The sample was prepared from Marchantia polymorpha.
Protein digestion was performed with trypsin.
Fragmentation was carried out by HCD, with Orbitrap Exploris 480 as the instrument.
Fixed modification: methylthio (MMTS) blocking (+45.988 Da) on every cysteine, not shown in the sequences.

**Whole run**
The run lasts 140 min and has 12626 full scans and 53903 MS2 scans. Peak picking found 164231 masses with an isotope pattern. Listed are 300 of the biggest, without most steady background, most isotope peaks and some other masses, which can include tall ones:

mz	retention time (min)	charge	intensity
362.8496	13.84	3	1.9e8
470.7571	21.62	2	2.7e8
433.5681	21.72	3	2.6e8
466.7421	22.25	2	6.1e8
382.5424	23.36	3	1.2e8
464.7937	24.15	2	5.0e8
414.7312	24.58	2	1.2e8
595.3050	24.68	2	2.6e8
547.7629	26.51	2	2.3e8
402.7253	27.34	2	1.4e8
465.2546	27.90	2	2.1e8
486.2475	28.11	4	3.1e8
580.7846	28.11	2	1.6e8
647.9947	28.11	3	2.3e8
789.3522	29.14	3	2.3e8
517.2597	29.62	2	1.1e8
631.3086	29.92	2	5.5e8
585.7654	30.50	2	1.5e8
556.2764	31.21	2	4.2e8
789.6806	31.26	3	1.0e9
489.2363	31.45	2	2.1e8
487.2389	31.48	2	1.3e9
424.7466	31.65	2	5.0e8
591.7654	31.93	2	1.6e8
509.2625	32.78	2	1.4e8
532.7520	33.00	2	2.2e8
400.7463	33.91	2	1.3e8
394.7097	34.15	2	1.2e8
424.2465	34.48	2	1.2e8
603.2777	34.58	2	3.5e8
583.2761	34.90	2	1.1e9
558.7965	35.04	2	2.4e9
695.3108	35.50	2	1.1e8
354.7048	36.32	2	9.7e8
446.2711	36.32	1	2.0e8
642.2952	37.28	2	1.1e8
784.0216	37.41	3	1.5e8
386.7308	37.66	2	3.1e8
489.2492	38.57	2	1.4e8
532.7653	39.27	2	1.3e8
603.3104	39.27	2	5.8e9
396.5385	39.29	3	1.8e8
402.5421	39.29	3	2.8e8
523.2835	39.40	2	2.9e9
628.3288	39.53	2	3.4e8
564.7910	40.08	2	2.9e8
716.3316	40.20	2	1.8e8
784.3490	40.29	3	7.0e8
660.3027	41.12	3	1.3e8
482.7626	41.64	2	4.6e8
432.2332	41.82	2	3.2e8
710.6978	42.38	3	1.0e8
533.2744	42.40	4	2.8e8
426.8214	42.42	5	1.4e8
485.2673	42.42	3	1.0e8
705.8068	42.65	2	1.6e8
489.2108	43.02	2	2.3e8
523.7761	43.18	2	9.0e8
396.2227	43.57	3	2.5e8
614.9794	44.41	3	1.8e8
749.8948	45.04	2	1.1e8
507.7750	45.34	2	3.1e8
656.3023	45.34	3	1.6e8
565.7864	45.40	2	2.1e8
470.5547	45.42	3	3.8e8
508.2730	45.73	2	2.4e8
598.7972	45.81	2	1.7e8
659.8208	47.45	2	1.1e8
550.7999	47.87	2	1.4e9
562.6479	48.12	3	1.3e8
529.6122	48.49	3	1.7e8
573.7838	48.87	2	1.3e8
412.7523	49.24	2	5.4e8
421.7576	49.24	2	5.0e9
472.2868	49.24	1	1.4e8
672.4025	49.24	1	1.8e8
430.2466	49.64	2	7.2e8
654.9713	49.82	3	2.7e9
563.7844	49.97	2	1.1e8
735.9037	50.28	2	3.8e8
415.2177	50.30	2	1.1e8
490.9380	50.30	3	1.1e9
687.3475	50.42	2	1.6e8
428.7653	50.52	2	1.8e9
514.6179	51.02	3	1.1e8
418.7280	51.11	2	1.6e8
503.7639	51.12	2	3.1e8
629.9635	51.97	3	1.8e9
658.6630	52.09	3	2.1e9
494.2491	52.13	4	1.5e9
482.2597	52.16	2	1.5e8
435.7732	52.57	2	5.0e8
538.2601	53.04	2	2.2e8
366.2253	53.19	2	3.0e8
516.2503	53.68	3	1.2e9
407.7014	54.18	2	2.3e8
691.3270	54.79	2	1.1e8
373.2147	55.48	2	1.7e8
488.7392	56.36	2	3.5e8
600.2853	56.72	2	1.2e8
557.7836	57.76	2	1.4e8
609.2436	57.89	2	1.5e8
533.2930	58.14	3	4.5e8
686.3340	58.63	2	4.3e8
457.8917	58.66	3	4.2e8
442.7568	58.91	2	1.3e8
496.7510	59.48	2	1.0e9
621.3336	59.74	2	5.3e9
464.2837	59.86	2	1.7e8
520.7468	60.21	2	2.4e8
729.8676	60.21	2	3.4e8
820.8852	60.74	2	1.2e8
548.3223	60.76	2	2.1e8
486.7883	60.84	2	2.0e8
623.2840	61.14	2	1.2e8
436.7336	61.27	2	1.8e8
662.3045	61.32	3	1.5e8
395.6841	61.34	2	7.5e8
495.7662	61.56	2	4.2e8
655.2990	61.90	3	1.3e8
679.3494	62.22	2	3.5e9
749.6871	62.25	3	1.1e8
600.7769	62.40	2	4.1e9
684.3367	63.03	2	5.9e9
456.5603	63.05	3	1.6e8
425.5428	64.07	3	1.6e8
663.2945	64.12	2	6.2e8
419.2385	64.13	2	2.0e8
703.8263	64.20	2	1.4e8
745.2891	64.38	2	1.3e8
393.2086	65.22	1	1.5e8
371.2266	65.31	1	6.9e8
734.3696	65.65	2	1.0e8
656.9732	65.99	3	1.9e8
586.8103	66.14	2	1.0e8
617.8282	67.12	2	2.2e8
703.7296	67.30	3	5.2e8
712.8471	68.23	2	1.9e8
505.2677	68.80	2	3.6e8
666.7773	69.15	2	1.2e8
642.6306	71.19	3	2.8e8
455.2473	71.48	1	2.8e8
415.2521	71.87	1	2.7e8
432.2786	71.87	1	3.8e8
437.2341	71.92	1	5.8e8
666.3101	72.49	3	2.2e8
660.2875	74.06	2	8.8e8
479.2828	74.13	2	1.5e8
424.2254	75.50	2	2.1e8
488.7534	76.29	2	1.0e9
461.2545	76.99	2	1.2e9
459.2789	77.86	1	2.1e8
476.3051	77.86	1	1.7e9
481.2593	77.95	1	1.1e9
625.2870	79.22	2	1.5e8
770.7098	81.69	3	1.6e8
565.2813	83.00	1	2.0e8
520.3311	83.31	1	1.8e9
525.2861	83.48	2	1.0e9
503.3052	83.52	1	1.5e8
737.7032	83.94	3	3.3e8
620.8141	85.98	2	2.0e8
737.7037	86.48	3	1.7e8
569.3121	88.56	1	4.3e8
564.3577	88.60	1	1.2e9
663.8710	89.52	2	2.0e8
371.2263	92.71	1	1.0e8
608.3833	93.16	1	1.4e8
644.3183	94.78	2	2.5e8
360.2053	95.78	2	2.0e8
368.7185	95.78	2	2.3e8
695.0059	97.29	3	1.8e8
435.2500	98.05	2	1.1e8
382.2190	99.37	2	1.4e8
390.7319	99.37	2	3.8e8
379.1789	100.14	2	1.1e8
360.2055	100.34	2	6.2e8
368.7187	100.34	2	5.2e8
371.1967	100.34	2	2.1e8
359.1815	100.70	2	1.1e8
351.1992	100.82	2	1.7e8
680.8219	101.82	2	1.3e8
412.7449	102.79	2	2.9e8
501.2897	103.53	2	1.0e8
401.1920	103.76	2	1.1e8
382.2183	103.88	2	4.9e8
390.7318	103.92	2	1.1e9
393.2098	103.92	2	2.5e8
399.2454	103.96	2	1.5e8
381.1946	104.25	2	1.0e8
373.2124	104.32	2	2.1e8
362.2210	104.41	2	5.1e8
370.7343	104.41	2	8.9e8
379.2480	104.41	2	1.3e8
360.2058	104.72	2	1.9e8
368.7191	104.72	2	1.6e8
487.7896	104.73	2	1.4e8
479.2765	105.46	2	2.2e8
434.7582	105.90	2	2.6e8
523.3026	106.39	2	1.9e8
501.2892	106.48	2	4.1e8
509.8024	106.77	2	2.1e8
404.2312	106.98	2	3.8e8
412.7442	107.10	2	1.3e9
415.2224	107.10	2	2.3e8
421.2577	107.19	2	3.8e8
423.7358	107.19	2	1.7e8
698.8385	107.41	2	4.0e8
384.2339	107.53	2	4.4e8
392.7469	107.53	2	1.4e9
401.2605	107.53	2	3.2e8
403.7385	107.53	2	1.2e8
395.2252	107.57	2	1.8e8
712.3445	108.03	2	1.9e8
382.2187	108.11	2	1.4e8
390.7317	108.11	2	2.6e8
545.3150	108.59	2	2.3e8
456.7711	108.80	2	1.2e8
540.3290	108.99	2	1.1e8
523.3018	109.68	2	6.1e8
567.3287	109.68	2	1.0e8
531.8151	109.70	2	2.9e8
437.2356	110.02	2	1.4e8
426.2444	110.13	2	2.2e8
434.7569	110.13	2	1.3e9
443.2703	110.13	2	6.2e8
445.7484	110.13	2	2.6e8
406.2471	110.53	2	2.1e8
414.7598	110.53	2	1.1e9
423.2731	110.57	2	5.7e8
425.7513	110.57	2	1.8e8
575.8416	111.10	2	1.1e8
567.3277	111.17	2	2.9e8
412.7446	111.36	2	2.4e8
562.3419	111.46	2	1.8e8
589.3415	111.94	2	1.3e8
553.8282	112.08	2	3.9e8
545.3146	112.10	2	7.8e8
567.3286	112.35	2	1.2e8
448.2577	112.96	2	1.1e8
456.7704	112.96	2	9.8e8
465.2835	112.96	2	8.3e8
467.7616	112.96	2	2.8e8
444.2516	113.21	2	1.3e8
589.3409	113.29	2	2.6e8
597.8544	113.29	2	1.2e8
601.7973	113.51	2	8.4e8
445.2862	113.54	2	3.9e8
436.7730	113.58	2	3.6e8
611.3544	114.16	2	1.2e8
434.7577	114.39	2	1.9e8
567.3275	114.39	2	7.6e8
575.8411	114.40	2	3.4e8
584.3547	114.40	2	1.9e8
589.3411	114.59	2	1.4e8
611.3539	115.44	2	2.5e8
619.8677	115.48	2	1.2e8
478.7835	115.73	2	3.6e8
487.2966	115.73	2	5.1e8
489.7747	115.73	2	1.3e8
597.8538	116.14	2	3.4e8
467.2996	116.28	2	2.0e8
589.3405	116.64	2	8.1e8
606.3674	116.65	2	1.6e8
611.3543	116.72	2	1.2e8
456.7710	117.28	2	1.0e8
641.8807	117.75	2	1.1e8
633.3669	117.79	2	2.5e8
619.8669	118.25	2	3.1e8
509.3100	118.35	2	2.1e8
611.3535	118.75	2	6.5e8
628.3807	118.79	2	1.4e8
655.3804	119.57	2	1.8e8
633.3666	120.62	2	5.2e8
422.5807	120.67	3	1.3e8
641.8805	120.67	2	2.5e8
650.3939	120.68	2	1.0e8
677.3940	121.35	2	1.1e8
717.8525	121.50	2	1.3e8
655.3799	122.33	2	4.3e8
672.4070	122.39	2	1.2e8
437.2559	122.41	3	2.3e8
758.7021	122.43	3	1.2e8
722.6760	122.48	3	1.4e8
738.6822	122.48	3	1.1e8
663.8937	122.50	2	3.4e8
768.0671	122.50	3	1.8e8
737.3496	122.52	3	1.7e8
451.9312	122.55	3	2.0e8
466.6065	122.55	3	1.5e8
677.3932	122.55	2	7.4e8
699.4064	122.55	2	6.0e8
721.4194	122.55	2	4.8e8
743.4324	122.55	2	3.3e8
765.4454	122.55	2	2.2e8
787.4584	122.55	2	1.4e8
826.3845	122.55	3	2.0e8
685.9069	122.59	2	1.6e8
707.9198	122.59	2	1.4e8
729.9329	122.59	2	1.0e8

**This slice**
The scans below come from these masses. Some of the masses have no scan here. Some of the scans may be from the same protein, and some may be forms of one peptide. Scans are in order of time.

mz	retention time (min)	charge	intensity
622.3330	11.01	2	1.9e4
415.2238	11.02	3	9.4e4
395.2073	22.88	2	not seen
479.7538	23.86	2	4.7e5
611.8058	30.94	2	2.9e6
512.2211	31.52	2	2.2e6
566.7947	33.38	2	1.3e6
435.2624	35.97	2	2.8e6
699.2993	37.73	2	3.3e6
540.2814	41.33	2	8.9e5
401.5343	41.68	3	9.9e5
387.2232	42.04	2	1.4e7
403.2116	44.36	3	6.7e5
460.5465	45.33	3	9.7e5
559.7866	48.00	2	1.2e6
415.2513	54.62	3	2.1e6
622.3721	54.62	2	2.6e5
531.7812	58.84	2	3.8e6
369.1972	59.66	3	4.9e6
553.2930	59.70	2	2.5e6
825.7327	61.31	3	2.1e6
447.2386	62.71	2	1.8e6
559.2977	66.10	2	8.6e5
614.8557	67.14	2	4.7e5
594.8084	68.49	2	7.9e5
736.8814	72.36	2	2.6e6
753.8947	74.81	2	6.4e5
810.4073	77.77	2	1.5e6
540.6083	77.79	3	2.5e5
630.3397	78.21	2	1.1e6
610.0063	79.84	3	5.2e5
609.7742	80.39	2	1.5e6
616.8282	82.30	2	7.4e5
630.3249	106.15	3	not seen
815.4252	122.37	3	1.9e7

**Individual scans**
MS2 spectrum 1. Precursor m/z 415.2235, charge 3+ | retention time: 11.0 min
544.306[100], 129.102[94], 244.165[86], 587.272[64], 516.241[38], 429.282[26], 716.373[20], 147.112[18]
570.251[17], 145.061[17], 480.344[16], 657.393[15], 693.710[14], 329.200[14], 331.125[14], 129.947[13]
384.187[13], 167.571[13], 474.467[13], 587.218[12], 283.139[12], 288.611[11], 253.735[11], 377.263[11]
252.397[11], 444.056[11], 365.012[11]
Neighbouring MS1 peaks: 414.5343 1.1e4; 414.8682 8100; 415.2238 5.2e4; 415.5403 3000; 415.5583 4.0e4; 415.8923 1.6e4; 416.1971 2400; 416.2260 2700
Likeliest peptide: KQSGDALDGKPK, probability 99%
Source protein: polynucleotide adenylyltransferase (AXG93_2852s1210, A0A176WMA2)
Fragment matches: 147.112 (y1); 244.165 (y2); 429.282 (y4); 544.306 (y5); 657.393 (y6); 329.200 (y6(2+)); 516.241 (b5); 587.272 (b6); 129.102 (y1-H2O); 384.187 (b4-NH3); 570.251 (b6-NH3); 145.061 (internal SG); 331.125 (internal SGDA)

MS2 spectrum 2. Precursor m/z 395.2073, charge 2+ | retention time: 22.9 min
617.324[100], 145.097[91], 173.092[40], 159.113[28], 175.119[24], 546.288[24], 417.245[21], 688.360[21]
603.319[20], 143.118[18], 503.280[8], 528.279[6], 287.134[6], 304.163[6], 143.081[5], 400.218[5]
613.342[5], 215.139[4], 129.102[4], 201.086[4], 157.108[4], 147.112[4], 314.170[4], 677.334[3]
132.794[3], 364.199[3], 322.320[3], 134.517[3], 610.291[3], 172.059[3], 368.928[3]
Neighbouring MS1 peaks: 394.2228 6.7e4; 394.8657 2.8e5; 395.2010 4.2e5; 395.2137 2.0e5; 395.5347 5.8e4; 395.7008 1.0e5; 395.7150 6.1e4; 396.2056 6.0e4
Likeliest peptide: TAAELER, probability 99%
Source protein: Uncharacterized protein (AXG93_3384s1200, A0A176WHL7)
Fragment matches: 175.119 (y1); 304.163 (y2); 417.245 (y3); 546.288 (y4); 617.324 (y5); 688.360 (y6); 173.092 (b2); 157.108 (y1-H2O); 287.134 (y2-NH3); 400.218 (y3-NH3); 528.279 (y4-H2O); 145.097 (a2); 143.081 (internal AA); 201.086 (internal AE); 314.170 (internal AEL)

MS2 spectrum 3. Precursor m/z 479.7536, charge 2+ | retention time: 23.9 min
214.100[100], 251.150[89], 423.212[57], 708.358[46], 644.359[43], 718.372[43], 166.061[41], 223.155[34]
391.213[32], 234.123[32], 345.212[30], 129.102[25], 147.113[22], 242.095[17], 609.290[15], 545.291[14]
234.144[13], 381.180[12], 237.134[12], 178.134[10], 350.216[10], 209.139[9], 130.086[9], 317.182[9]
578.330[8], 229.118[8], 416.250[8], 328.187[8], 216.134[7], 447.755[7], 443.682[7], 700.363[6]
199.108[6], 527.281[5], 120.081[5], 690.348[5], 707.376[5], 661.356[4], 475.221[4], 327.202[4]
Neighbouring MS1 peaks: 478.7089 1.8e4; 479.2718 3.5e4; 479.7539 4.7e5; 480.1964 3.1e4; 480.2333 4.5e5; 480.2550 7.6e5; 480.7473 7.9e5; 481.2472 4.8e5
Likeliest peptide: LHVEVM(ox)SK, probability 99%
Source protein: Plant synaptotagmin (AXG93_4510s1180, A0A176WG74)
Fragment matches: 147.113 (y1); 234.144 (y2); 381.180 (y3); 609.290 (y5); 708.358 (y6); 423.212 (y7(2+)); 251.150 (b2); 350.216 (b3); 578.330 (b5); 129.102 (y1-H2O); 130.086 (y1-NH3); 216.134 (y2-H2O); 317.182 (y3-CH4SO); 416.250 (y4-CH4SO); 545.291 (y5-CH4SO); 644.359 (y6-CH4SO); 690.348 (y6-H2O); 391.213 (y7-CH4SO(2+)); 223.155 (a2); 447.755 (prec-CH4SO(2+)); 328.187 (internal VEV); 475.221 (internal VEVM(ox))

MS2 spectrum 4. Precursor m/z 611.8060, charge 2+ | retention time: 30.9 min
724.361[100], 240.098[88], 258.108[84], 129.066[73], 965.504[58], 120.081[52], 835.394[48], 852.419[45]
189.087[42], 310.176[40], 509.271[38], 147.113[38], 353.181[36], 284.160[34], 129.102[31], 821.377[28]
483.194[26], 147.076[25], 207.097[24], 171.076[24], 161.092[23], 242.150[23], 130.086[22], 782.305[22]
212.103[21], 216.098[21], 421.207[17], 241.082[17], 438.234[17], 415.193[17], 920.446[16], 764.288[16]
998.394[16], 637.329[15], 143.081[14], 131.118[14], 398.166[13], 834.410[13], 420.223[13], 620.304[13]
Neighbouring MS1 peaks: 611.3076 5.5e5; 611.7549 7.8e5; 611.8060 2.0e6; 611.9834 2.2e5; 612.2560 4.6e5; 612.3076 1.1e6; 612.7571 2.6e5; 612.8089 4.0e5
Likeliest peptide: EQLQSQAQYK, probability 99%
Source protein: Uncharacterized protein (AXG93_2752s1650, A0A176VTM5)
Fragment matches: 147.113 (y1); 310.176 (y2); 438.234 (y3); 509.271 (y4); 637.329 (y5); 724.361 (y6); 852.419 (y7); 965.504 (y8); 258.108 (b2); 129.102 (y1-H2O); 130.086 (y1-NH3); 420.223 (y3-H2O); 421.207 (y3-NH3); 620.304 (y5-NH3); 834.410 (y7-H2O); 835.394 (y7-NH3); 240.098 (b2-H2O); 241.082 (b2-NH3); 353.181 (b3-H2O); 216.098 (internal QS); 242.150 (internal QL); 415.193 (internal QSQA)

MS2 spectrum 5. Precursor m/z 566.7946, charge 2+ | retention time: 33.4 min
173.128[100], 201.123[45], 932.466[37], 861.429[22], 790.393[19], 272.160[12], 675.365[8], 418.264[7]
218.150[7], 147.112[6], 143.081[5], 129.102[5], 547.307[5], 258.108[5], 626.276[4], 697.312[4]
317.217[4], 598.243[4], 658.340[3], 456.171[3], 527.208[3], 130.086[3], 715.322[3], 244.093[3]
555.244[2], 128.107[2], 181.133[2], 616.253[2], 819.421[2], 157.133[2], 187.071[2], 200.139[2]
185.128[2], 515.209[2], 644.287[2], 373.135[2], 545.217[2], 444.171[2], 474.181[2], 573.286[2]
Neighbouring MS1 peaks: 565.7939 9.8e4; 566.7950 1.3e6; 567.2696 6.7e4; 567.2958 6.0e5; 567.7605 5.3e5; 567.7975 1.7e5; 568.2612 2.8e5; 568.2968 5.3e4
Likeliest peptide: SLAADQETVAK, probability 99%
Source protein: threonine--tRNA ligase (AXG93_313s1010, A0A176VFV9)
Fragment matches: 147.112 (y1); 218.150 (y2); 317.217 (y3); 418.264 (y4); 547.307 (y5); 675.365 (y6); 790.393 (y7); 861.429 (y8); 932.466 (y9); 201.123 (b2); 272.160 (b3); 715.322 (b7); 129.102 (y1-H2O); 130.086 (y1-NH3); 200.139 (y2-H2O); 658.340 (y6-NH3); 697.312 (b7-H2O); 173.128 (a2); 143.081 (internal AA); 157.133 (internal LA-CO); 185.128 (internal LA); 187.071 (internal AD); 244.093 (internal DQ); 258.108 (internal QE); 373.135 (internal DQE); 444.171 (internal ADQE); 474.181 (internal DQET)

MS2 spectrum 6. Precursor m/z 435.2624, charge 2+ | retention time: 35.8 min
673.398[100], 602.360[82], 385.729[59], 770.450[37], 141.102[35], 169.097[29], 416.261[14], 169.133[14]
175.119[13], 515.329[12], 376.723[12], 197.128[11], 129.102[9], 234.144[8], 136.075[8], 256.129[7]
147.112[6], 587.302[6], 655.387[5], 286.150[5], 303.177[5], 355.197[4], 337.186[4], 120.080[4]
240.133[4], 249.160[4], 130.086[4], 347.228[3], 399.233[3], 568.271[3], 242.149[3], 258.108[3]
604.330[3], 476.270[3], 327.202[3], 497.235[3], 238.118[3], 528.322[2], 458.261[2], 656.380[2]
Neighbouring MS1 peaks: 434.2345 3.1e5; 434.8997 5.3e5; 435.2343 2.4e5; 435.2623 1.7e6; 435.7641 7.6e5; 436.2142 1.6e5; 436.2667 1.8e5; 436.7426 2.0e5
Likeliest peptide: VPASVIQR, probability 99%
Source protein: Uncharacterized protein (AXG93_3384s1200, A0A176WHL7)
Fragment matches: 175.119 (y1); 303.177 (y2); 416.261 (y3); 515.329 (y4); 602.360 (y5); 673.398 (y6); 770.450 (y7); 385.729 (y7(2+)); 197.128 (b2); 355.197 (b4); 286.150 (y2-NH3); 399.233 (y3-NH3); 655.387 (y6-H2O); 376.723 (y7-H2O(2+)); 337.186 (b4-H2O); 169.133 (a2); 327.202 (a4); 141.102 (internal PA-CO); 169.097 (internal PA); 238.118 (internal PAS-H2O); 242.149 (internal IQ); 256.129 (internal PAS)

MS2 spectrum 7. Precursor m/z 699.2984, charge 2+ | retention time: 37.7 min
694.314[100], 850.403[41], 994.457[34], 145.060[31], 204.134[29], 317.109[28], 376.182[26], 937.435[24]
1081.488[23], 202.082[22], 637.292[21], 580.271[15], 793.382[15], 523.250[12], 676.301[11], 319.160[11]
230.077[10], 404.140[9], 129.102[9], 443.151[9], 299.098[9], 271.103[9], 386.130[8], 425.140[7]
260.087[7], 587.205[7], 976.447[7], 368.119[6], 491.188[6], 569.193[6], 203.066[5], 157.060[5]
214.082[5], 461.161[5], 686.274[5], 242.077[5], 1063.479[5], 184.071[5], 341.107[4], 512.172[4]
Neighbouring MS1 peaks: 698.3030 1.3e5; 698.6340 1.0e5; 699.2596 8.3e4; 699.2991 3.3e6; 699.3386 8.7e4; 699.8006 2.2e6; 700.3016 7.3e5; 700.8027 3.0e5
Likeliest peptide: SGGDSGSGVGGGFGDGK, probability 99%
Source protein: Uncharacterized protein (AXG93_3384s1200, A0A176WHL7)
Fragment matches: 204.134 (y2); 319.160 (y3); 376.182 (y4); 523.250 (y5); 580.271 (y6); 637.292 (y7); 694.314 (y8); 793.382 (y9); 850.403 (y10); 937.435 (y11); 994.457 (y12); 1081.488 (y13); 145.060 (b2); 202.082 (b3); 317.109 (b4); 404.140 (b5); 461.161 (b6); 129.102 (y1-H2O); 676.301 (y8-H2O); 976.447 (y12-H2O); 1063.479 (y13-H2O); 184.071 (b3-H2O); 299.098 (b4-H2O); 386.130 (b5-H2O); 443.151 (b6-H2O); 587.205 (b8-H2O); 686.274 (b9-H2O); 203.066 (internal DS); 230.077 (internal GGD); 242.077 (internal GDS-H2O); 260.087 (internal GDS)

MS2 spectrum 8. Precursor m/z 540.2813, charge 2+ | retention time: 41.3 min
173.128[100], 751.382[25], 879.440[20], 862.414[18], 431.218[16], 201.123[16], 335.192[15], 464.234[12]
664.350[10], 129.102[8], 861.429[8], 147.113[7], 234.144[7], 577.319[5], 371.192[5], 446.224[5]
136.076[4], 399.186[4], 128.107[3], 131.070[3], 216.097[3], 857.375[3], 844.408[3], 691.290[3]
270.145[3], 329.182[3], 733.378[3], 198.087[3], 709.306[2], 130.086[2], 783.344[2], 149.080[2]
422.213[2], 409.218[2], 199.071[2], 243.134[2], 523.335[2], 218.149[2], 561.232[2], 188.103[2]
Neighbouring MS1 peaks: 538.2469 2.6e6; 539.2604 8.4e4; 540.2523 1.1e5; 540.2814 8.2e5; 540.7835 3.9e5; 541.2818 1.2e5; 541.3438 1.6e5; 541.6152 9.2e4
Likeliest peptide: SIQSSLETSK, probability 99%
Source protein: Uncharacterized protein (AXG93_2752s1650, A0A176VTM5)
Fragment matches: 147.113 (y1); 234.144 (y2); 335.192 (y3); 464.234 (y4); 577.319 (y5); 664.350 (y6); 751.382 (y7); 879.440 (y8); 201.123 (b2); 329.182 (b3); 129.102 (y1-H2O); 130.086 (y1-NH3); 446.224 (y4-H2O); 733.378 (y7-H2O); 861.429 (y8-H2O); 862.414 (y8-NH3); 431.218 (y8-H2O(2+)); 399.186 (b4-NH3); 173.128 (a2); 188.103 (internal QS-CO); 198.087 (internal QS-H2O); 216.097 (internal QS); 243.134 (internal LE)

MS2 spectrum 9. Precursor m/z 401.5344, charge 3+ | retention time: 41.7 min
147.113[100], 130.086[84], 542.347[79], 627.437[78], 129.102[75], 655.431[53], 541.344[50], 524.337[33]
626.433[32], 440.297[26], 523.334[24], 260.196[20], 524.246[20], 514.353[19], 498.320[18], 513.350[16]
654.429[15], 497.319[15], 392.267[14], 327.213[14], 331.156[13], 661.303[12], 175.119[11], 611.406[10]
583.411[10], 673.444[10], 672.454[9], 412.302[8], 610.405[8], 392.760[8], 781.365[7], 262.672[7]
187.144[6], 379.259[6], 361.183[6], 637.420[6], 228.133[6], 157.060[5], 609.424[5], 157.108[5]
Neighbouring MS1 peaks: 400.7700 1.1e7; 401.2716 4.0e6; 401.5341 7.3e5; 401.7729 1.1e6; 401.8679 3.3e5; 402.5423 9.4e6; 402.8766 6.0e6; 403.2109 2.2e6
Likeliest peptide: SNLNLHYADR, probability 90%
Source protein: Glucose-6-phosphate 1-dehydrogenase (AXG93_3893s1350, A0A176WCP8)
Fragment matches: 175.119 (y1); 361.183 (y3); 524.246 (y4); 661.303 (y5); 331.156 (y5(2+)); 157.108 (y1-H2O)
Likely co-fragmented peptide: RGILTLK, charge 2, m/z 400.77; its peaks: 147.113 (y1); 260.196 (y2); 327.213 (b3); 440.297 (b4); 541.344 (b5); 654.429 (b6)

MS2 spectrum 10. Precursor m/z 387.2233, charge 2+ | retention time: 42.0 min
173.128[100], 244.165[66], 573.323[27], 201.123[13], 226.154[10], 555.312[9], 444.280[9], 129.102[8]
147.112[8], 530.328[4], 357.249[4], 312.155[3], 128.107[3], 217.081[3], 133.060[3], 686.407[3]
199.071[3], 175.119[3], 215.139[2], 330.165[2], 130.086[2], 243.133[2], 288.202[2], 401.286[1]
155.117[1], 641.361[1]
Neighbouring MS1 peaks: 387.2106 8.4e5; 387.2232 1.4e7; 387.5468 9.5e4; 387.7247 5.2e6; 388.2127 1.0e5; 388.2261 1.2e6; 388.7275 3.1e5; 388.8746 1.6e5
Likeliest peptide: SLESLPK, probability 99%
Source protein: Uncharacterized protein (AXG93_3384s1200, A0A176WHL7)
Fragment matches: 147.112 (y1); 244.165 (y2); 357.249 (y3); 444.280 (y4); 573.323 (y5); 686.407 (y6); 201.123 (b2); 330.165 (b3); 129.102 (y1-H2O); 130.086 (y1-NH3); 226.154 (y2-H2O); 555.312 (y5-H2O); 312.155 (b3-H2O); 173.128 (a2); 199.071 (internal ES-H2O); 215.139 (internal LE-CO); 217.081 (internal ES); 243.133 (internal LE)

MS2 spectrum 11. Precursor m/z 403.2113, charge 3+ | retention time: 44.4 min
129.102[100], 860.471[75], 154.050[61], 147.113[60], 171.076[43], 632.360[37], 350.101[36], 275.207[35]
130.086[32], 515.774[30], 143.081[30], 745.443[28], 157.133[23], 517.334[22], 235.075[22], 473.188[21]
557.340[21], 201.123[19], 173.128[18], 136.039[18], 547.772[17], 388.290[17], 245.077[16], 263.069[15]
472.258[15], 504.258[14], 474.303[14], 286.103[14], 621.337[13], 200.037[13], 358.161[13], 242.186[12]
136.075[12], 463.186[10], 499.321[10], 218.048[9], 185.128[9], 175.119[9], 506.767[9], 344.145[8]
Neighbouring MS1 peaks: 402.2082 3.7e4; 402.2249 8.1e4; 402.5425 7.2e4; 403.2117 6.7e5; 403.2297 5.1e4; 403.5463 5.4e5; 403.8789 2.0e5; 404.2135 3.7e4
Likeliest peptide: ISM(ox)DLDELKK, probability 99%
Source protein: Uncharacterized protein (Mp_1g23280, A0AAF6ATE6)
Fragment matches: 147.113 (y1); 275.207 (y2); 388.290 (y3); 517.334 (y4); 632.360 (y5); 745.443 (y6); 860.471 (y7); 504.258 (y8(2+)); 547.772 (y9(2+)); 201.123 (b2); 463.186 (b4); 129.102 (y1-H2O); 130.086 (y1-NH3); 499.321 (y4-H2O); 472.258 (y8-CH4SO(2+)); 515.774 (y9-CH4SO(2+)); 173.128 (a2); 235.075 (internal SM(ox)); 242.186 (internal LK); 245.077 (internal DE); 263.069 (internal M(ox)D); 344.145 (internal DLD); 350.101 (internal SM(ox)D); 358.161 (internal LDE); 473.188 (internal DLDE)

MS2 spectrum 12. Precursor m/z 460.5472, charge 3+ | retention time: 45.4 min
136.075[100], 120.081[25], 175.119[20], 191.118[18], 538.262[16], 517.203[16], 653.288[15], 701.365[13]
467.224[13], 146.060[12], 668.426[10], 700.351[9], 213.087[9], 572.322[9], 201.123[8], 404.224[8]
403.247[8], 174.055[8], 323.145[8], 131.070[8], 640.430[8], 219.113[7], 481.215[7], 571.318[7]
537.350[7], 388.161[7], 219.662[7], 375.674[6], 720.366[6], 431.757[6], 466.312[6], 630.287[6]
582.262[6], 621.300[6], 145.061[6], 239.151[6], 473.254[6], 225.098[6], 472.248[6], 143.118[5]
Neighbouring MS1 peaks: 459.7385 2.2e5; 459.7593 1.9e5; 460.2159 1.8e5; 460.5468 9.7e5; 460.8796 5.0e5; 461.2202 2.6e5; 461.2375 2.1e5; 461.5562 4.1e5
Likeliest peptide: YSHEIPDAYER, probability 90%
Source protein: Glucose-6-phosphate 1-dehydrogenase (AXG93_3893s1350, A0A176WCP8)
Fragment matches: 175.119 (y1); 467.224 (y3); 538.262 (y4); 653.288 (y5); 375.674 (y6(2+)); 388.161 (b3); 517.203 (b4); 630.287 (b5); 213.087 (internal PD); 225.098 (internal SH); 136.075 (imm(Y))

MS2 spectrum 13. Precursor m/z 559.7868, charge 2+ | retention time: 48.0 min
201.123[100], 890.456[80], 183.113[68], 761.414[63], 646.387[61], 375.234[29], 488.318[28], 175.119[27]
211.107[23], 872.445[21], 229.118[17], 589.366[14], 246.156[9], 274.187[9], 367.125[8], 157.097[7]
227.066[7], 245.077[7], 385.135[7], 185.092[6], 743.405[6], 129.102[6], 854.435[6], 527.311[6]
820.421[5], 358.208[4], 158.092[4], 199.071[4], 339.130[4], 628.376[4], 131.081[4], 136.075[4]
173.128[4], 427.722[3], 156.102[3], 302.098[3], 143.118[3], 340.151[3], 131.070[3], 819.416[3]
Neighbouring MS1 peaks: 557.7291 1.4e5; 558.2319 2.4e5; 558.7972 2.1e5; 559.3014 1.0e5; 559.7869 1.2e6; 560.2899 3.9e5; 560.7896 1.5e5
Likeliest peptide: EVEDGTLTVR, probability 99%
Source protein: threonine--tRNA ligase (AXG93_313s1010, A0A176VFV9)
Fragment matches: 175.119 (y1); 274.187 (y2); 375.234 (y3); 488.318 (y4); 589.366 (y5); 646.387 (y6); 761.414 (y7); 890.456 (y8); 229.118 (b2); 158.092 (y1-NH3); 358.208 (y3-NH3); 628.376 (y6-H2O); 743.405 (y7-H2O); 872.445 (y8-H2O); 211.107 (b2-H2O); 340.151 (b3-H2O); 201.123 (a2); 227.066 (internal ED-H2O); 245.077 (internal ED); 302.098 (internal EDG)

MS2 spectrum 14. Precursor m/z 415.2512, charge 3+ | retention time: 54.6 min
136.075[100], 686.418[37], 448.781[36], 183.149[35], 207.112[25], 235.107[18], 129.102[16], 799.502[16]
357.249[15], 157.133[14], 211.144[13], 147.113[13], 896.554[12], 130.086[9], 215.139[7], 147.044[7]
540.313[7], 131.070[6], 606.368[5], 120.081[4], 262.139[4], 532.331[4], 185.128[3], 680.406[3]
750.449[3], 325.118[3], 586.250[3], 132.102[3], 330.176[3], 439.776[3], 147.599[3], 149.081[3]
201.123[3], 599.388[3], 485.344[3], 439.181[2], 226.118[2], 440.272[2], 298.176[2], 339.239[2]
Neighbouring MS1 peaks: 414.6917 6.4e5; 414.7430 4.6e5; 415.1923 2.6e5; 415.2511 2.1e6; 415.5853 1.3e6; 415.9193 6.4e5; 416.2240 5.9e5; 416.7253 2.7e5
Likeliest peptide: YALPISNKPIK, probability 99%
Source protein: peptidylprolyl isomerase (AXG93_3818s1590, A0A176VH22)
Fragment matches: 147.113 (y1); 357.249 (y3); 485.344 (y4); 599.388 (y5); 686.418 (y6); 799.502 (y7); 896.554 (y8); 448.781 (y8(2+)); 235.107 (b2); 129.102 (y1-H2O); 130.086 (y1-NH3); 339.239 (y3-H2O); 439.776 (y8-H2O(2+)); 440.272 (y8-NH3(2+)); 532.331 (y10-NH3(2+)); 540.313 (b5-H2O); 207.112 (a2); 157.133 (internal AL-CO); 183.149 (internal LP-CO); 185.128 (internal AL); 201.123 (internal IS); 211.144 (internal LP); 298.176 (internal PIS); 330.176 (internal SNK); 136.075 (imm(Y))

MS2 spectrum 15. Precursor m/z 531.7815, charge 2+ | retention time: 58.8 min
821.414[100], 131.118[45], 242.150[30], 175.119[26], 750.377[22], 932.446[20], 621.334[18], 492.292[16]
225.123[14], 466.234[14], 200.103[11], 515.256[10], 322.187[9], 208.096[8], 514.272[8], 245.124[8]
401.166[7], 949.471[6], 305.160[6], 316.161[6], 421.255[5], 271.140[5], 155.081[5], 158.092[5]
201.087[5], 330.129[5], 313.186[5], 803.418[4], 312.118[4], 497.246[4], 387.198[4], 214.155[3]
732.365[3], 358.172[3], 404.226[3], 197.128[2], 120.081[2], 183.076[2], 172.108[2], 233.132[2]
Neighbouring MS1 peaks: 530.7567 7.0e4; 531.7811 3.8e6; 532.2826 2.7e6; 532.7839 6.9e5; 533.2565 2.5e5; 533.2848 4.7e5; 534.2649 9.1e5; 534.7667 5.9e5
Likeliest peptide: LQAEEAVFR, probability 99%
Source protein: Uncharacterized protein (Mp_1g23280, A0AAF6ATE6)
Fragment matches: 175.119 (y1); 322.187 (y2); 421.255 (y3); 492.292 (y4); 621.334 (y5); 750.377 (y6); 821.414 (y7); 949.471 (y8); 242.150 (b2); 313.186 (b3); 158.092 (y1-NH3); 305.160 (y2-NH3); 404.226 (y3-NH3); 732.365 (y6-H2O); 932.446 (y8-NH3); 466.234 (y8-H2O(2+)); 225.123 (b2-NH3); 214.155 (a2); 172.108 (internal QA-CO); 183.076 (internal AE-H2O); 200.103 (internal QA); 201.087 (internal AE); 312.118 (internal AEE-H2O); 330.129 (internal AEE); 401.166 (internal AEEA); 120.081 (imm(F))

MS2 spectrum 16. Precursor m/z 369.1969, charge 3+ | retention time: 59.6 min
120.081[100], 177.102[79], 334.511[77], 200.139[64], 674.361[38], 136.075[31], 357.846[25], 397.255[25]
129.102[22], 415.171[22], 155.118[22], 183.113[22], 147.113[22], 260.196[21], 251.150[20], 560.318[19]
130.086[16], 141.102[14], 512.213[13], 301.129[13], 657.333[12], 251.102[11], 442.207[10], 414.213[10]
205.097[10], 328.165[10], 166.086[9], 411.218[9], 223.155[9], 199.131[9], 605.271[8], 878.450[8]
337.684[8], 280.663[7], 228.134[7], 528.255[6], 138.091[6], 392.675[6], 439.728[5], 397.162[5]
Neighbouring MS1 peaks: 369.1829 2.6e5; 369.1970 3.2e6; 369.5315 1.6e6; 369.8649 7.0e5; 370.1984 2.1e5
Likeliest peptide: NLGFNYHLK, probability 99%
Source protein: Plant synaptotagmin (AXG93_4510s1180, A0A176WG74)
Fragment matches: 147.113 (y1); 260.196 (y2); 397.255 (y3); 199.131 (y3(2+)); 560.318 (y4); 280.663 (y4(2+)); 674.361 (y5); 337.684 (y5(2+)); 411.218 (y6(2+)); 878.450 (y7); 439.728 (y7(2+)); 228.134 (b2); 129.102 (y1-H2O); 130.086 (y1-NH3); 657.333 (y5-NH3); 414.213 (b4-H2O); 528.255 (b5-H2O); 200.139 (a2); 177.102 (internal GF-CO); 205.097 (internal GF); 223.155 (internal HL-CO); 251.150 (internal HL); 301.129 (internal YH); 415.171 (internal NYH); 120.081 (imm(F)); 136.075 (imm(Y))

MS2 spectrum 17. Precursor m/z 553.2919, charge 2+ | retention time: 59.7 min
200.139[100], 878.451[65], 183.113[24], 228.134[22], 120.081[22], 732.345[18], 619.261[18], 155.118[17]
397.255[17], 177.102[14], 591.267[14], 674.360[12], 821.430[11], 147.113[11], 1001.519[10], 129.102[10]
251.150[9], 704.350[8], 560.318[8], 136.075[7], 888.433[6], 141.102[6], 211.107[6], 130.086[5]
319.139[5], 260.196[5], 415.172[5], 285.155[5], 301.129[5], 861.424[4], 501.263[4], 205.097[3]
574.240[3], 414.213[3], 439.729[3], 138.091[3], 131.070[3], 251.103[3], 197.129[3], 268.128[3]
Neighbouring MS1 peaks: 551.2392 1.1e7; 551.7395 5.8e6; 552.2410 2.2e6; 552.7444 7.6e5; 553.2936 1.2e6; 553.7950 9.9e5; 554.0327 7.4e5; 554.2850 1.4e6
The same neutral mass as scan 16, at another charge and at about the same time. Shared peaks include scan 16's b2, y1, y2, y3, y4, y5, y7 and y7(2+).
Likeliest peptide: NLGFNYHLK, probability 99%
Source protein: Plant synaptotagmin (AXG93_4510s1180, A0A176WG74)
Fragment matches: 147.113 (y1); 260.196 (y2); 397.255 (y3); 560.318 (y4); 674.360 (y5); 821.430 (y6); 878.451 (y7); 439.729 (y7(2+)); 228.134 (b2); 285.155 (b3); 129.102 (y1-H2O); 130.086 (y1-NH3); 861.424 (y7-NH3); 211.107 (b2-NH3); 268.128 (b3-NH3); 414.213 (b4-H2O); 200.139 (a2); 177.102 (internal GF-CO); 205.097 (internal GF); 251.150 (internal HL); 301.129 (internal YH); 319.139 (internal GFN); 415.172 (internal NYH); 120.081 (imm(F)); 136.075 (imm(Y))

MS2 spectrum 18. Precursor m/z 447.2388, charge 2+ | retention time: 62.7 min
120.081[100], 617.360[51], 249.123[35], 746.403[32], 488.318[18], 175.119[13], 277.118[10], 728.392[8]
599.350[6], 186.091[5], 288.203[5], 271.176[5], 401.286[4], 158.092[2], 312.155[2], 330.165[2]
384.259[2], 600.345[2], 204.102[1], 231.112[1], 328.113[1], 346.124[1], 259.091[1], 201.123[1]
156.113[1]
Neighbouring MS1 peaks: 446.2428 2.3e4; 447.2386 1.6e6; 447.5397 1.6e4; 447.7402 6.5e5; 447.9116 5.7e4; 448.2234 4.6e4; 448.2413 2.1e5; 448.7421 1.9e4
Likeliest peptide: FEESLLR, probability 99%
Source protein: Uncharacterized protein (AXG93_2752s1650, A0A176VTM5)
Fragment matches: 175.119 (y1); 288.203 (y2); 401.286 (y3); 488.318 (y4); 617.360 (y5); 746.403 (y6); 277.118 (b2); 158.092 (y1-NH3); 271.176 (y2-NH3); 384.259 (y3-NH3); 599.350 (y5-H2O); 728.392 (y6-H2O); 249.123 (a2); 201.123 (internal SL); 259.091 (internal EE); 312.155 (internal ESL-H2O); 328.113 (internal EES-H2O); 330.165 (internal ESL); 346.124 (internal EES); 120.081 (imm(F))

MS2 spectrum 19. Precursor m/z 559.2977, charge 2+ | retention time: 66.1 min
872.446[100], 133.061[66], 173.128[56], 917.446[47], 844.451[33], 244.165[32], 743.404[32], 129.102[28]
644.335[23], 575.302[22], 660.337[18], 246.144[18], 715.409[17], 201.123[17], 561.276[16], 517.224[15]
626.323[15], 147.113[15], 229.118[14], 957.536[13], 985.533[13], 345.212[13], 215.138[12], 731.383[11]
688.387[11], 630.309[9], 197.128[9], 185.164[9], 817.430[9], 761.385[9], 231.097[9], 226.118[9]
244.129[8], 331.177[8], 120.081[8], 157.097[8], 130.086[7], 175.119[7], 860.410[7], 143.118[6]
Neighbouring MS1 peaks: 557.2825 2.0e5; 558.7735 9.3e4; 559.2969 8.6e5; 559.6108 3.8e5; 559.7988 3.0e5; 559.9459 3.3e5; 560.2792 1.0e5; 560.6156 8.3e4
Likeliest peptide: DRGTLTVELN, probability 90%
Source protein: Plant synaptotagmin (AXG93_4510s1180, A0A176WG74)
Fragment matches: 133.061 (y1); 246.144 (y2); 575.302 (y5); 688.387 (y6); 644.335 (b6); 743.404 (b7); 872.446 (b8); 985.533 (b9); 229.118 (y2-NH3); 626.323 (b6-H2O); 715.409 (a7); 844.451 (a8); 957.536 (a9); 173.128 (internal TV-CO); 197.128 (internal TL-H2O); 201.123 (internal TV); 215.138 (internal TL)

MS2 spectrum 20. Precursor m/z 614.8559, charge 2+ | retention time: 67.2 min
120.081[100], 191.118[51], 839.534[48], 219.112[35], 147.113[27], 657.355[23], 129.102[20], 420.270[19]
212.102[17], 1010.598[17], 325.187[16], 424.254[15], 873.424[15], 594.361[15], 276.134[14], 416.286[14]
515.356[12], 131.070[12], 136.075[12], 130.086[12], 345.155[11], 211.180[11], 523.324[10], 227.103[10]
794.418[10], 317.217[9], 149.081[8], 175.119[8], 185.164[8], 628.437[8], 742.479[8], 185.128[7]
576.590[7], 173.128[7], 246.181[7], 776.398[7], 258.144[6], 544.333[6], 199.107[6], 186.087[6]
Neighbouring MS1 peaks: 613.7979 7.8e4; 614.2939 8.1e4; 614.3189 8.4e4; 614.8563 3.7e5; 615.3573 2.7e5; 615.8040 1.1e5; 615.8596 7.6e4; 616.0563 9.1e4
Likeliest peptide: FAGNPNIVVAVK, probability 99%
Source protein: Plant synaptotagmin (AXG93_4510s1180, A0A176WG74)
Fragment matches: 147.113 (y1); 246.181 (y2); 317.217 (y3); 416.286 (y4); 515.356 (y5); 628.437 (y6); 742.479 (y7); 839.534 (y8); 420.270 (y8(2+)); 1010.598 (y10); 219.112 (b2); 276.134 (b3); 129.102 (y1-H2O); 130.086 (y1-NH3); 191.118 (a2); 212.102 (internal NP); 325.187 (internal PNI); 424.254 (internal PNIV); 523.324 (internal PNIVV); 594.361 (internal PNIVVA); 120.081 (imm(F))

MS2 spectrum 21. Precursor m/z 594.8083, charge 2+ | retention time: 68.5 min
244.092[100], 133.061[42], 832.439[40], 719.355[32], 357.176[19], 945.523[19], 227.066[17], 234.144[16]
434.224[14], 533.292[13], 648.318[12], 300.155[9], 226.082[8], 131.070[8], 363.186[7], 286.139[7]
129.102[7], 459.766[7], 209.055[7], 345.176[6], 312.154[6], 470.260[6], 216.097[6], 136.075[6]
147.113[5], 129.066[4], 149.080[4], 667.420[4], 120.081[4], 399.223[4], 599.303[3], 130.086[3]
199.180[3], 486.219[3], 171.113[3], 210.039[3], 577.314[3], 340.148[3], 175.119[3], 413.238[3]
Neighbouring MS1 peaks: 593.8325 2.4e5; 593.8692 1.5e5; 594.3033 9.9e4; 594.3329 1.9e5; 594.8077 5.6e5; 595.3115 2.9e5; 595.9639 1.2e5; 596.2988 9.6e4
Likeliest peptide: DQILADVAESK, probability 99%
Source protein: peptidylprolyl isomerase (AXG93_3818s1590, A0A176VH22)
Fragment matches: 147.113 (y1); 234.144 (y2); 363.186 (y3); 434.224 (y4); 533.292 (y5); 648.318 (y6); 719.355 (y7); 832.439 (y8); 945.523 (y9); 244.092 (b2); 357.176 (b3); 470.260 (b4); 129.102 (y1-H2O); 130.086 (y1-NH3); 345.176 (y3-H2O); 226.082 (b2-H2O); 227.066 (b2-NH3); 340.148 (b3-NH3); 216.097 (a2); 171.113 (internal VA); 286.139 (internal ADV); 300.155 (internal LAD); 399.223 (internal LADV); 413.238 (internal ILAD)

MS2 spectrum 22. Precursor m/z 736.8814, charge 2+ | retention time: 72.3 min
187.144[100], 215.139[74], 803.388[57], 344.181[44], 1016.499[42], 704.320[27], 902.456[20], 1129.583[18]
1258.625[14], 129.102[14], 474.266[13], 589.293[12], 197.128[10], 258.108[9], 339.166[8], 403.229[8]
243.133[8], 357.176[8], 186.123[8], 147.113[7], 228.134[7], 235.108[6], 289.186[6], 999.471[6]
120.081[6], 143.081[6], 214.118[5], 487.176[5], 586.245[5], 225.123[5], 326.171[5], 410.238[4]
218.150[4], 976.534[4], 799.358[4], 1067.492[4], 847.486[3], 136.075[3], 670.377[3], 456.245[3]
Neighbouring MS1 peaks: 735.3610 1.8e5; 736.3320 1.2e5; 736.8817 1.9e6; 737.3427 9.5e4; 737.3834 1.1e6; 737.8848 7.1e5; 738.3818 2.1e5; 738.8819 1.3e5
Likeliest peptide: TLEINVVDDANAAK, probability 99%
Source protein: Plant synaptotagmin (AXG93_4510s1180, A0A176WG74)
Fragment matches: 147.113 (y1); 218.150 (y2); 289.186 (y3); 403.229 (y4); 474.266 (y5); 589.293 (y6); 704.320 (y7); 803.388 (y8); 902.456 (y9); 1016.499 (y10); 1129.583 (y11); 1258.625 (y12); 215.139 (b2); 344.181 (b3); 670.377 (b6); 129.102 (y1-H2O); 999.471 (y10-NH3); 197.128 (b2-H2O); 326.171 (b3-H2O); 187.144 (a2); 143.081 (internal AA); 186.123 (internal NV-CO); 214.118 (internal NV); 225.123 (internal LE-H2O); 228.134 (internal IN); 243.133 (internal LE); 339.166 (internal EIN-H2O); 357.176 (internal EIN); 456.245 (internal EINV)

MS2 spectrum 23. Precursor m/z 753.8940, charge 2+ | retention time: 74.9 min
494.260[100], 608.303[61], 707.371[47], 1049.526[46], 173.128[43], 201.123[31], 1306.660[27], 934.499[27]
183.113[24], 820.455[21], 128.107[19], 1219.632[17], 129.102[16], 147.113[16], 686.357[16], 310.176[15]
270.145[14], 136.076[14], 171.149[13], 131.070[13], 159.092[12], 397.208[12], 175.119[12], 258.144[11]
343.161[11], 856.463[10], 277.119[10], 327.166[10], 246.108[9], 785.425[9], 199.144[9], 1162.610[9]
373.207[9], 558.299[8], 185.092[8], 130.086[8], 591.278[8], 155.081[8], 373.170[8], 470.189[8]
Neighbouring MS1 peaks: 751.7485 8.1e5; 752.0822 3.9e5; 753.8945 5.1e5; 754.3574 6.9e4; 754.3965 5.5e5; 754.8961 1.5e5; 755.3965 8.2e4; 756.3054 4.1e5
Likeliest peptide: VTSGLDNLVNPSYK, probability 99%
Source protein: peptidylprolyl isomerase (AXG93_3818s1590, A0A176VH22)
Fragment matches: 147.113 (y1); 310.176 (y2); 397.208 (y3); 494.260 (y4); 608.303 (y5); 707.371 (y6); 820.455 (y7); 934.499 (y8); 1049.526 (y9); 1162.610 (y10); 1219.632 (y11); 1306.660 (y12); 201.123 (b2); 129.102 (y1-H2O); 130.086 (y1-NH3); 591.278 (y5-NH3); 183.113 (b2-H2O); 270.145 (b3-H2O); 327.166 (b4-H2O); 173.128 (a2); 185.092 (internal PS); 246.108 (internal TSG); 258.144 (internal SGL); 343.161 (internal LDN); 373.170 (internal SGLD); 136.076 (imm(Y))

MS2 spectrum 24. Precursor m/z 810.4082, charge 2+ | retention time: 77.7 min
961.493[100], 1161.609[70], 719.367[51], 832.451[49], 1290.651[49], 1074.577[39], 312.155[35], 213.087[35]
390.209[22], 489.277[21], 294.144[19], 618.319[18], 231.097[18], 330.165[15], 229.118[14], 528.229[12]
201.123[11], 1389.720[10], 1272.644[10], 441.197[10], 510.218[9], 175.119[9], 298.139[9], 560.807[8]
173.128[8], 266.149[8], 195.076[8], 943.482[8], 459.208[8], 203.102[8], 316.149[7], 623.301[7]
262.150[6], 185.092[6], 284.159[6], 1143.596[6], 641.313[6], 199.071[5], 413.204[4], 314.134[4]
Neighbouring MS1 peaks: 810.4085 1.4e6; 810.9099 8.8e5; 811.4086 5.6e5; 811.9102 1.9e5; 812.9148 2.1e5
Likeliest peptide: ETVESIELTEVGASR, probability 99%
Source protein: Uncharacterized protein (AXG93_2752s1650, A0A176VTM5)
Fragment matches: 175.119 (y1); 262.150 (y2); 390.209 (y4); 489.277 (y5); 618.319 (y6); 719.367 (y7); 832.451 (y8); 961.493 (y9); 1074.577 (y10); 1161.609 (y11); 1290.651 (y12); 1389.720 (y13); 231.097 (b2); 330.165 (b3); 459.208 (b4); 943.482 (y9-H2O); 1143.596 (y11-H2O); 1272.644 (y12-H2O); 213.087 (b2-H2O); 312.155 (b3-H2O); 441.197 (b4-H2O); 528.229 (b5-H2O); 641.313 (b6-H2O); 203.102 (a2); 173.128 (internal TV-CO); 201.123 (internal TV); 229.118 (internal VE); 298.139 (internal VES-H2O); 316.149 (internal VES)

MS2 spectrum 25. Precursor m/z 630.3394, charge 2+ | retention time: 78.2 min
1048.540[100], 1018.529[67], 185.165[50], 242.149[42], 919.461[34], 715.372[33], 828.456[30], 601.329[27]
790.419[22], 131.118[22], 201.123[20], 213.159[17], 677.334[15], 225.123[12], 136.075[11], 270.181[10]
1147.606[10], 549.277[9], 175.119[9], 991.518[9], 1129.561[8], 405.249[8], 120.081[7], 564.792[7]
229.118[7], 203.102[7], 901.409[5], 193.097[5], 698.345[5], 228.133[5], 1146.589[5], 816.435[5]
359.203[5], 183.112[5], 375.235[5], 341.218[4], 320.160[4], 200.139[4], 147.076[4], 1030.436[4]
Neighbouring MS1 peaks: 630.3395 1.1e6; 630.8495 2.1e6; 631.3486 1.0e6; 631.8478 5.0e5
Likeliest peptide: IQVELQW(kyn)RPS, probability 90%
Source protein: Plant synaptotagmin (AXG93_4510s1180, A0A176WG74)
Fragment matches: 203.102 (y2); 359.203 (y3); 549.277 (y4); 677.334 (y5); 790.419 (y6); 919.461 (y7); 1018.529 (y8); 1146.589 (y9); 242.149 (b2); 341.218 (b3); 1129.561 (y9-NH3); 564.792 (y9-H2O(2+)); 225.123 (b2-NH3)

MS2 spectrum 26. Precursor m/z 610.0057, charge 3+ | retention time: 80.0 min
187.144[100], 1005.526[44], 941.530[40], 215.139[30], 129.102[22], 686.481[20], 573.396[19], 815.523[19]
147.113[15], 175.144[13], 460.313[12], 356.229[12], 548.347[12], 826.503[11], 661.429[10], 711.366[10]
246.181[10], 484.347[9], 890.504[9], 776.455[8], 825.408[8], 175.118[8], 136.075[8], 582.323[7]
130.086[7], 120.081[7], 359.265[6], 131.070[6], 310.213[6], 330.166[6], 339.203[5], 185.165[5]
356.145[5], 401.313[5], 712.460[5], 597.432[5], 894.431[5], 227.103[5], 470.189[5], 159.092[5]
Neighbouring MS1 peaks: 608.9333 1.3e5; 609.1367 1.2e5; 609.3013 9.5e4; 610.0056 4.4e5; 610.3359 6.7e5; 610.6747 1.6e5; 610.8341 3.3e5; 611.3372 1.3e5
Likeliest peptide: KLNPEENSTEILTLVK, probability 99%
Source protein: Plant synaptotagmin (AXG93_4510s1180, A0A176WG74)
Fragment matches: 147.113 (y1); 246.181 (y2); 359.265 (y3); 460.313 (y4); 573.396 (y5); 686.481 (y6); 815.523 (y7); 356.229 (b3); 582.323 (b5); 711.366 (b6); 825.408 (b7); 129.102 (y1-H2O); 130.086 (y1-NH3); 339.203 (b3-NH3); 894.431 (b8-H2O); 356.145 (internal PEE); 470.189 (internal NPEE)

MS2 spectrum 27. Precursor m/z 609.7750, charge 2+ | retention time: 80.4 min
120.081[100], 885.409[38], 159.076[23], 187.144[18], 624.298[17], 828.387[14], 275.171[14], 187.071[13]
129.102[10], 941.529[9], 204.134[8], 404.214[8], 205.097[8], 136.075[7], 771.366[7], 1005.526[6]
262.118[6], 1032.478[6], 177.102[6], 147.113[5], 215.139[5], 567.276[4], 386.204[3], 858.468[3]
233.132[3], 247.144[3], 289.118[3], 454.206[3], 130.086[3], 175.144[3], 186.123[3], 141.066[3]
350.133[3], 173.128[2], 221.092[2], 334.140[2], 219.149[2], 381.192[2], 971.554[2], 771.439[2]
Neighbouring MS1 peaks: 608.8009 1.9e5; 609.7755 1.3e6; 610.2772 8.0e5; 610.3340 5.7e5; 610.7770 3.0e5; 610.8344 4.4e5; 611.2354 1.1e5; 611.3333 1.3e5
Likeliest peptide: DAFGGFGYEAGK, probability 99%
Source protein: Uncharacterized protein (Mp_1g23280, A0AAF6ATE6)
Fragment matches: 147.113 (y1); 204.134 (y2); 275.171 (y3); 404.214 (y4); 567.276 (y5); 624.298 (y6); 771.366 (y7); 828.387 (y8); 885.409 (y9); 1032.478 (y10); 187.071 (b2); 334.140 (b3); 129.102 (y1-H2O); 130.086 (y1-NH3); 186.123 (y2-H2O); 386.204 (y4-H2O); 159.076 (a2); 177.102 (internal FG-CO); 205.097 (internal FG); 221.092 (internal GY); 262.118 (internal FGG); 350.133 (internal GYE); 120.081 (imm(F)); 136.075 (imm(Y))

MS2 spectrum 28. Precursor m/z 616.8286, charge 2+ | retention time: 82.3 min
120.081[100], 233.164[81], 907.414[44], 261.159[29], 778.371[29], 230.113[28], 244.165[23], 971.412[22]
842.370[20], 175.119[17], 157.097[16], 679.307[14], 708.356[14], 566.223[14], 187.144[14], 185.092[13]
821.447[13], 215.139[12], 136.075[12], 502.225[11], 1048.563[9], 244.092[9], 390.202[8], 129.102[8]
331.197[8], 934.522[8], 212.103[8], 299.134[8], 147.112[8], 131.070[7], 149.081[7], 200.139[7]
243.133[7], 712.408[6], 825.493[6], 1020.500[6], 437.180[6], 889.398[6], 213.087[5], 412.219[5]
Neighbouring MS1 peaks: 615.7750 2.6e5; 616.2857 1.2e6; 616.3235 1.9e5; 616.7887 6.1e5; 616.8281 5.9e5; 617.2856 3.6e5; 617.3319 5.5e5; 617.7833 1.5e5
Likeliest peptide: SPNLIDFTTPK, probability 99%
Source protein: Uncharacterized protein (AXG93_2752s1650, A0A176VTM5)
Fragment matches: 147.112 (y1); 244.165 (y2); 708.356 (y6); 821.447 (y7); 934.522 (y8); 1048.563 (y9); 185.092 (b2); 299.134 (b3); 412.219 (b4); 129.102 (y1-H2O); 157.097 (a2); 120.081 (imm(F))
Likely co-fragmented peptide: FLEYLEM(ox)DR, charge 2, m/z 616.29; its peaks: 175.119 (y1); 261.159 (b2); 390.202 (b3); 437.180 (y3); 566.223 (y4); 679.307 (y5); 842.370 (y6); 971.412 (y7)

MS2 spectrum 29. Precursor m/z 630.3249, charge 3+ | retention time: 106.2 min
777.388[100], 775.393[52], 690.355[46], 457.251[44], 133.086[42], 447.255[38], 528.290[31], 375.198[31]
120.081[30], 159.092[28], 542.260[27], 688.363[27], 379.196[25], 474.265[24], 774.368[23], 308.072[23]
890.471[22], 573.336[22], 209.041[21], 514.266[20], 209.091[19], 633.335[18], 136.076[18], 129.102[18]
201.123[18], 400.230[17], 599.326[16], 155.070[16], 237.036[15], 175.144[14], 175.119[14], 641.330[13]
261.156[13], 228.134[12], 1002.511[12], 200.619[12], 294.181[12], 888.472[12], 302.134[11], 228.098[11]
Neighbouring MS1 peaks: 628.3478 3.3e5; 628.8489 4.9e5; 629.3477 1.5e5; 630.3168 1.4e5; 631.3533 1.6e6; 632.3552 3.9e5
Likeliest peptide: EPLGYVDINLSDVVNNK, probability 99%
Source protein: Plant synaptotagmin (AXG93_4510s1180, A0A176WG74)
Fragment matches: 261.156 (y2); 375.198 (y3); 474.265 (y4); 573.336 (y5); 688.363 (y6); 775.393 (y7); 888.472 (y8); 1002.511 (y9); 774.368 (b7); 129.102 (y1-H2O); 209.091 (b2-H2O); 379.196 (b4-H2O); 542.260 (b5-H2O); 641.330 (b6-H2O); 302.134 (internal SDV); 136.076 (imm(Y))

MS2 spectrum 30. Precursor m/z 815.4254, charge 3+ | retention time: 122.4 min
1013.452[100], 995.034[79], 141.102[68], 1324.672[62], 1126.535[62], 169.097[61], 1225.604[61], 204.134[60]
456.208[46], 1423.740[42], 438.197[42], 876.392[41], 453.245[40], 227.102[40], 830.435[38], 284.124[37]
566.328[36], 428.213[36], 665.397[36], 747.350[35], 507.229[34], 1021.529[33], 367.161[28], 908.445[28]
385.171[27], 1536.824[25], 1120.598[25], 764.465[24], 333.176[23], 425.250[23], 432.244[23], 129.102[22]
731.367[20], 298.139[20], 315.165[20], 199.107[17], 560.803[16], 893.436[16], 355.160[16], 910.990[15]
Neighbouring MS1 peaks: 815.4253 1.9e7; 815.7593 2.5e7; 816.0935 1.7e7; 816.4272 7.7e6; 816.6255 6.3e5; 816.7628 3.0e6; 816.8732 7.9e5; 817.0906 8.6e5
Likeliest peptide: APEGTPAGGGLLVVVIHEAEDVEGK, probability 99%
Source protein: Plant synaptotagmin (AXG93_4510s1180, A0A176WG74)
Fragment matches: 204.134 (y2); 333.176 (y3); 432.244 (y4); 747.350 (y7); 876.392 (y8); 1013.452 (y9); 507.229 (y9(2+)); 1126.535 (y10); 1225.604 (y11); 1324.672 (y12); 1423.740 (y13); 1536.824 (y14); 910.990 (y18(2+)); 995.034 (y20(2+)); 169.097 (b2); 298.139 (b3); 355.160 (b4); 456.208 (b5); 908.445 (b11); 1021.529 (b12); 1120.598 (b13); 129.102 (y1-H2O); 315.165 (y3-H2O); 438.197 (b5-H2O); 141.102 (a2); 428.213 (a5); 199.107 (internal TP); 227.102 (internal PE); 284.124 (internal PEG); 385.171 (internal PEGT); 453.245 (internal PAGGGL)

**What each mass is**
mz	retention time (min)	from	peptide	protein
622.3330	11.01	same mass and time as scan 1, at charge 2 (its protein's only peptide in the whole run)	KQSGDALDGKPK	polynucleotide adenylyltransferase (A0A176WMA2) (rests on one peptide)
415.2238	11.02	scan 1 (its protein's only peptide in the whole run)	KQSGDALDGKPK	polynucleotide adenylyltransferase (A0A176WMA2) (rests on one peptide)
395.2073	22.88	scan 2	TAAELER	Uncharacterized protein (A0A176WHL7)
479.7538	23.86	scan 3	LHVEVM(ox)SK	Plant synaptotagmin (A0A176WG74)
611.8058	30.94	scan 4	EQLQSQAQYK	Uncharacterized protein (A0A176VTM5)
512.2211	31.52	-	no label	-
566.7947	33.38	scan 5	SLAADQETVAK	threonine--tRNA ligase (A0A176VFV9)
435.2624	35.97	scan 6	VPASVIQR	Uncharacterized protein (A0A176WHL7)
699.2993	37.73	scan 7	SGGDSGSGVGGGFGDGK	Uncharacterized protein (A0A176WHL7)
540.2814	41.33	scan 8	SIQSSLETSK	Uncharacterized protein (A0A176VTM5)
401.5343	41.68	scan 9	SNLNLHYADR	Glucose-6-phosphate 1-dehydrogenase (A0A176WCP8)
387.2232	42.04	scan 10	SLESLPK	Uncharacterized protein (A0A176WHL7)
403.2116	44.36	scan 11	ISM(ox)DLDELKK	Uncharacterized protein (A0AAF6ATE6)
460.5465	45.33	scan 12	YSHEIPDAYER	Glucose-6-phosphate 1-dehydrogenase (A0A176WCP8)
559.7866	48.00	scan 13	EVEDGTLTVR	threonine--tRNA ligase (A0A176VFV9)
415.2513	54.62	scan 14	YALPISNKPIK	peptidylprolyl isomerase (A0A176VH22)
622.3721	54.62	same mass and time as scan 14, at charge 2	YALPISNKPIK	peptidylprolyl isomerase (A0A176VH22)
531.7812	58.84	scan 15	LQAEEAVFR	Uncharacterized protein (A0AAF6ATE6)
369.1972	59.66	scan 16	NLGFNYHLK	Plant synaptotagmin (A0A176WG74)
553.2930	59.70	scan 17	NLGFNYHLK	Plant synaptotagmin (A0A176WG74)
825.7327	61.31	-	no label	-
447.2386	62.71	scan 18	FEESLLR	Uncharacterized protein (A0A176VTM5)
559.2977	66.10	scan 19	DRGTLTVELN	Plant synaptotagmin (A0A176WG74)
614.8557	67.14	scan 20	FAGNPNIVVAVK	Plant synaptotagmin (A0A176WG74)
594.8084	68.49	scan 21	DQILADVAESK	peptidylprolyl isomerase (A0A176VH22)
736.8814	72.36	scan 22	TLEINVVDDANAAK	Plant synaptotagmin (A0A176WG74)
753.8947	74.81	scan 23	VTSGLDNLVNPSYK	peptidylprolyl isomerase (A0A176VH22)
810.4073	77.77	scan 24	ETVESIELTEVGASR	Uncharacterized protein (A0A176VTM5)
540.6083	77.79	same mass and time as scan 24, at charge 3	ETVESIELTEVGASR	Uncharacterized protein (A0A176VTM5)
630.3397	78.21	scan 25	IQVELQW(kyn)RPS	Plant synaptotagmin (A0A176WG74)
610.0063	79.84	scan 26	KLNPEENSTEILTLVK	Plant synaptotagmin (A0A176WG74)
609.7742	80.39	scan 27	DAFGGFGYEAGK	Uncharacterized protein (A0AAF6ATE6)
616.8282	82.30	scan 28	SPNLIDFTTPK	Uncharacterized protein (A0A176VTM5)
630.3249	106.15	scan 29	EPLGYVDINLSDVVNNK	Plant synaptotagmin (A0A176WG74)
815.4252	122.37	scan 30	APEGTPAGGGLLVVVIHEAEDVEGK	Plant synaptotagmin (A0A176WG74)

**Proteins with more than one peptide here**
- Scans 2, 6, 7 and 10: 4 peptides of Uncharacterized protein (AXG93_3384s1200, A0A176WHL7). These scans cover residues 97-113, 147-153, 164-171 and 285-291 of its 489 residues.
- Scans 3, 16, 17, 19, 20, 22, 25, 26, 29 and 30: 9 peptides of Plant synaptotagmin (AXG93_4510s1180, A0A176WG74). These scans cover residues 148-159, 243-256, 351-366, 378-387, 411-435, 481-497, 512-528 and 544-553 of its 553 residues.
- Scans 4, 8, 18, 24 and 28: 5 peptides of Uncharacterized protein (AXG93_2752s1650, A0A176VTM5). These scans cover residues 406-415, 595-609, 1000-1009 and 1016-1033 of its 1070 residues.
- Scans 5 and 13: 2 peptides of threonine--tRNA ligase (AXG93_313s1010, A0A176VFV9). These scans cover residues 128-138 and 724-733 of its 762 residues.
- Scans 9 and 12: 2 peptides of Glucose-6-phosphate 1-dehydrogenase (AXG93_3893s1350, A0A176WCP8). These scans cover residues 529-549 of its 646 residues.
- Scans 11, 15 and 27: 3 peptides of Uncharacterized protein (Mp_1g23280, A0AAF6ATE6). These scans cover residues 219-230, 631-639 and 672-681 of its 1135 residues.
- Scans 14, 21 and 23: 3 peptides of peptidylprolyl isomerase (AXG93_3818s1590, A0A176VH22). These scans cover residues 165-175, 215-225 and 477-490 of its 494 residues.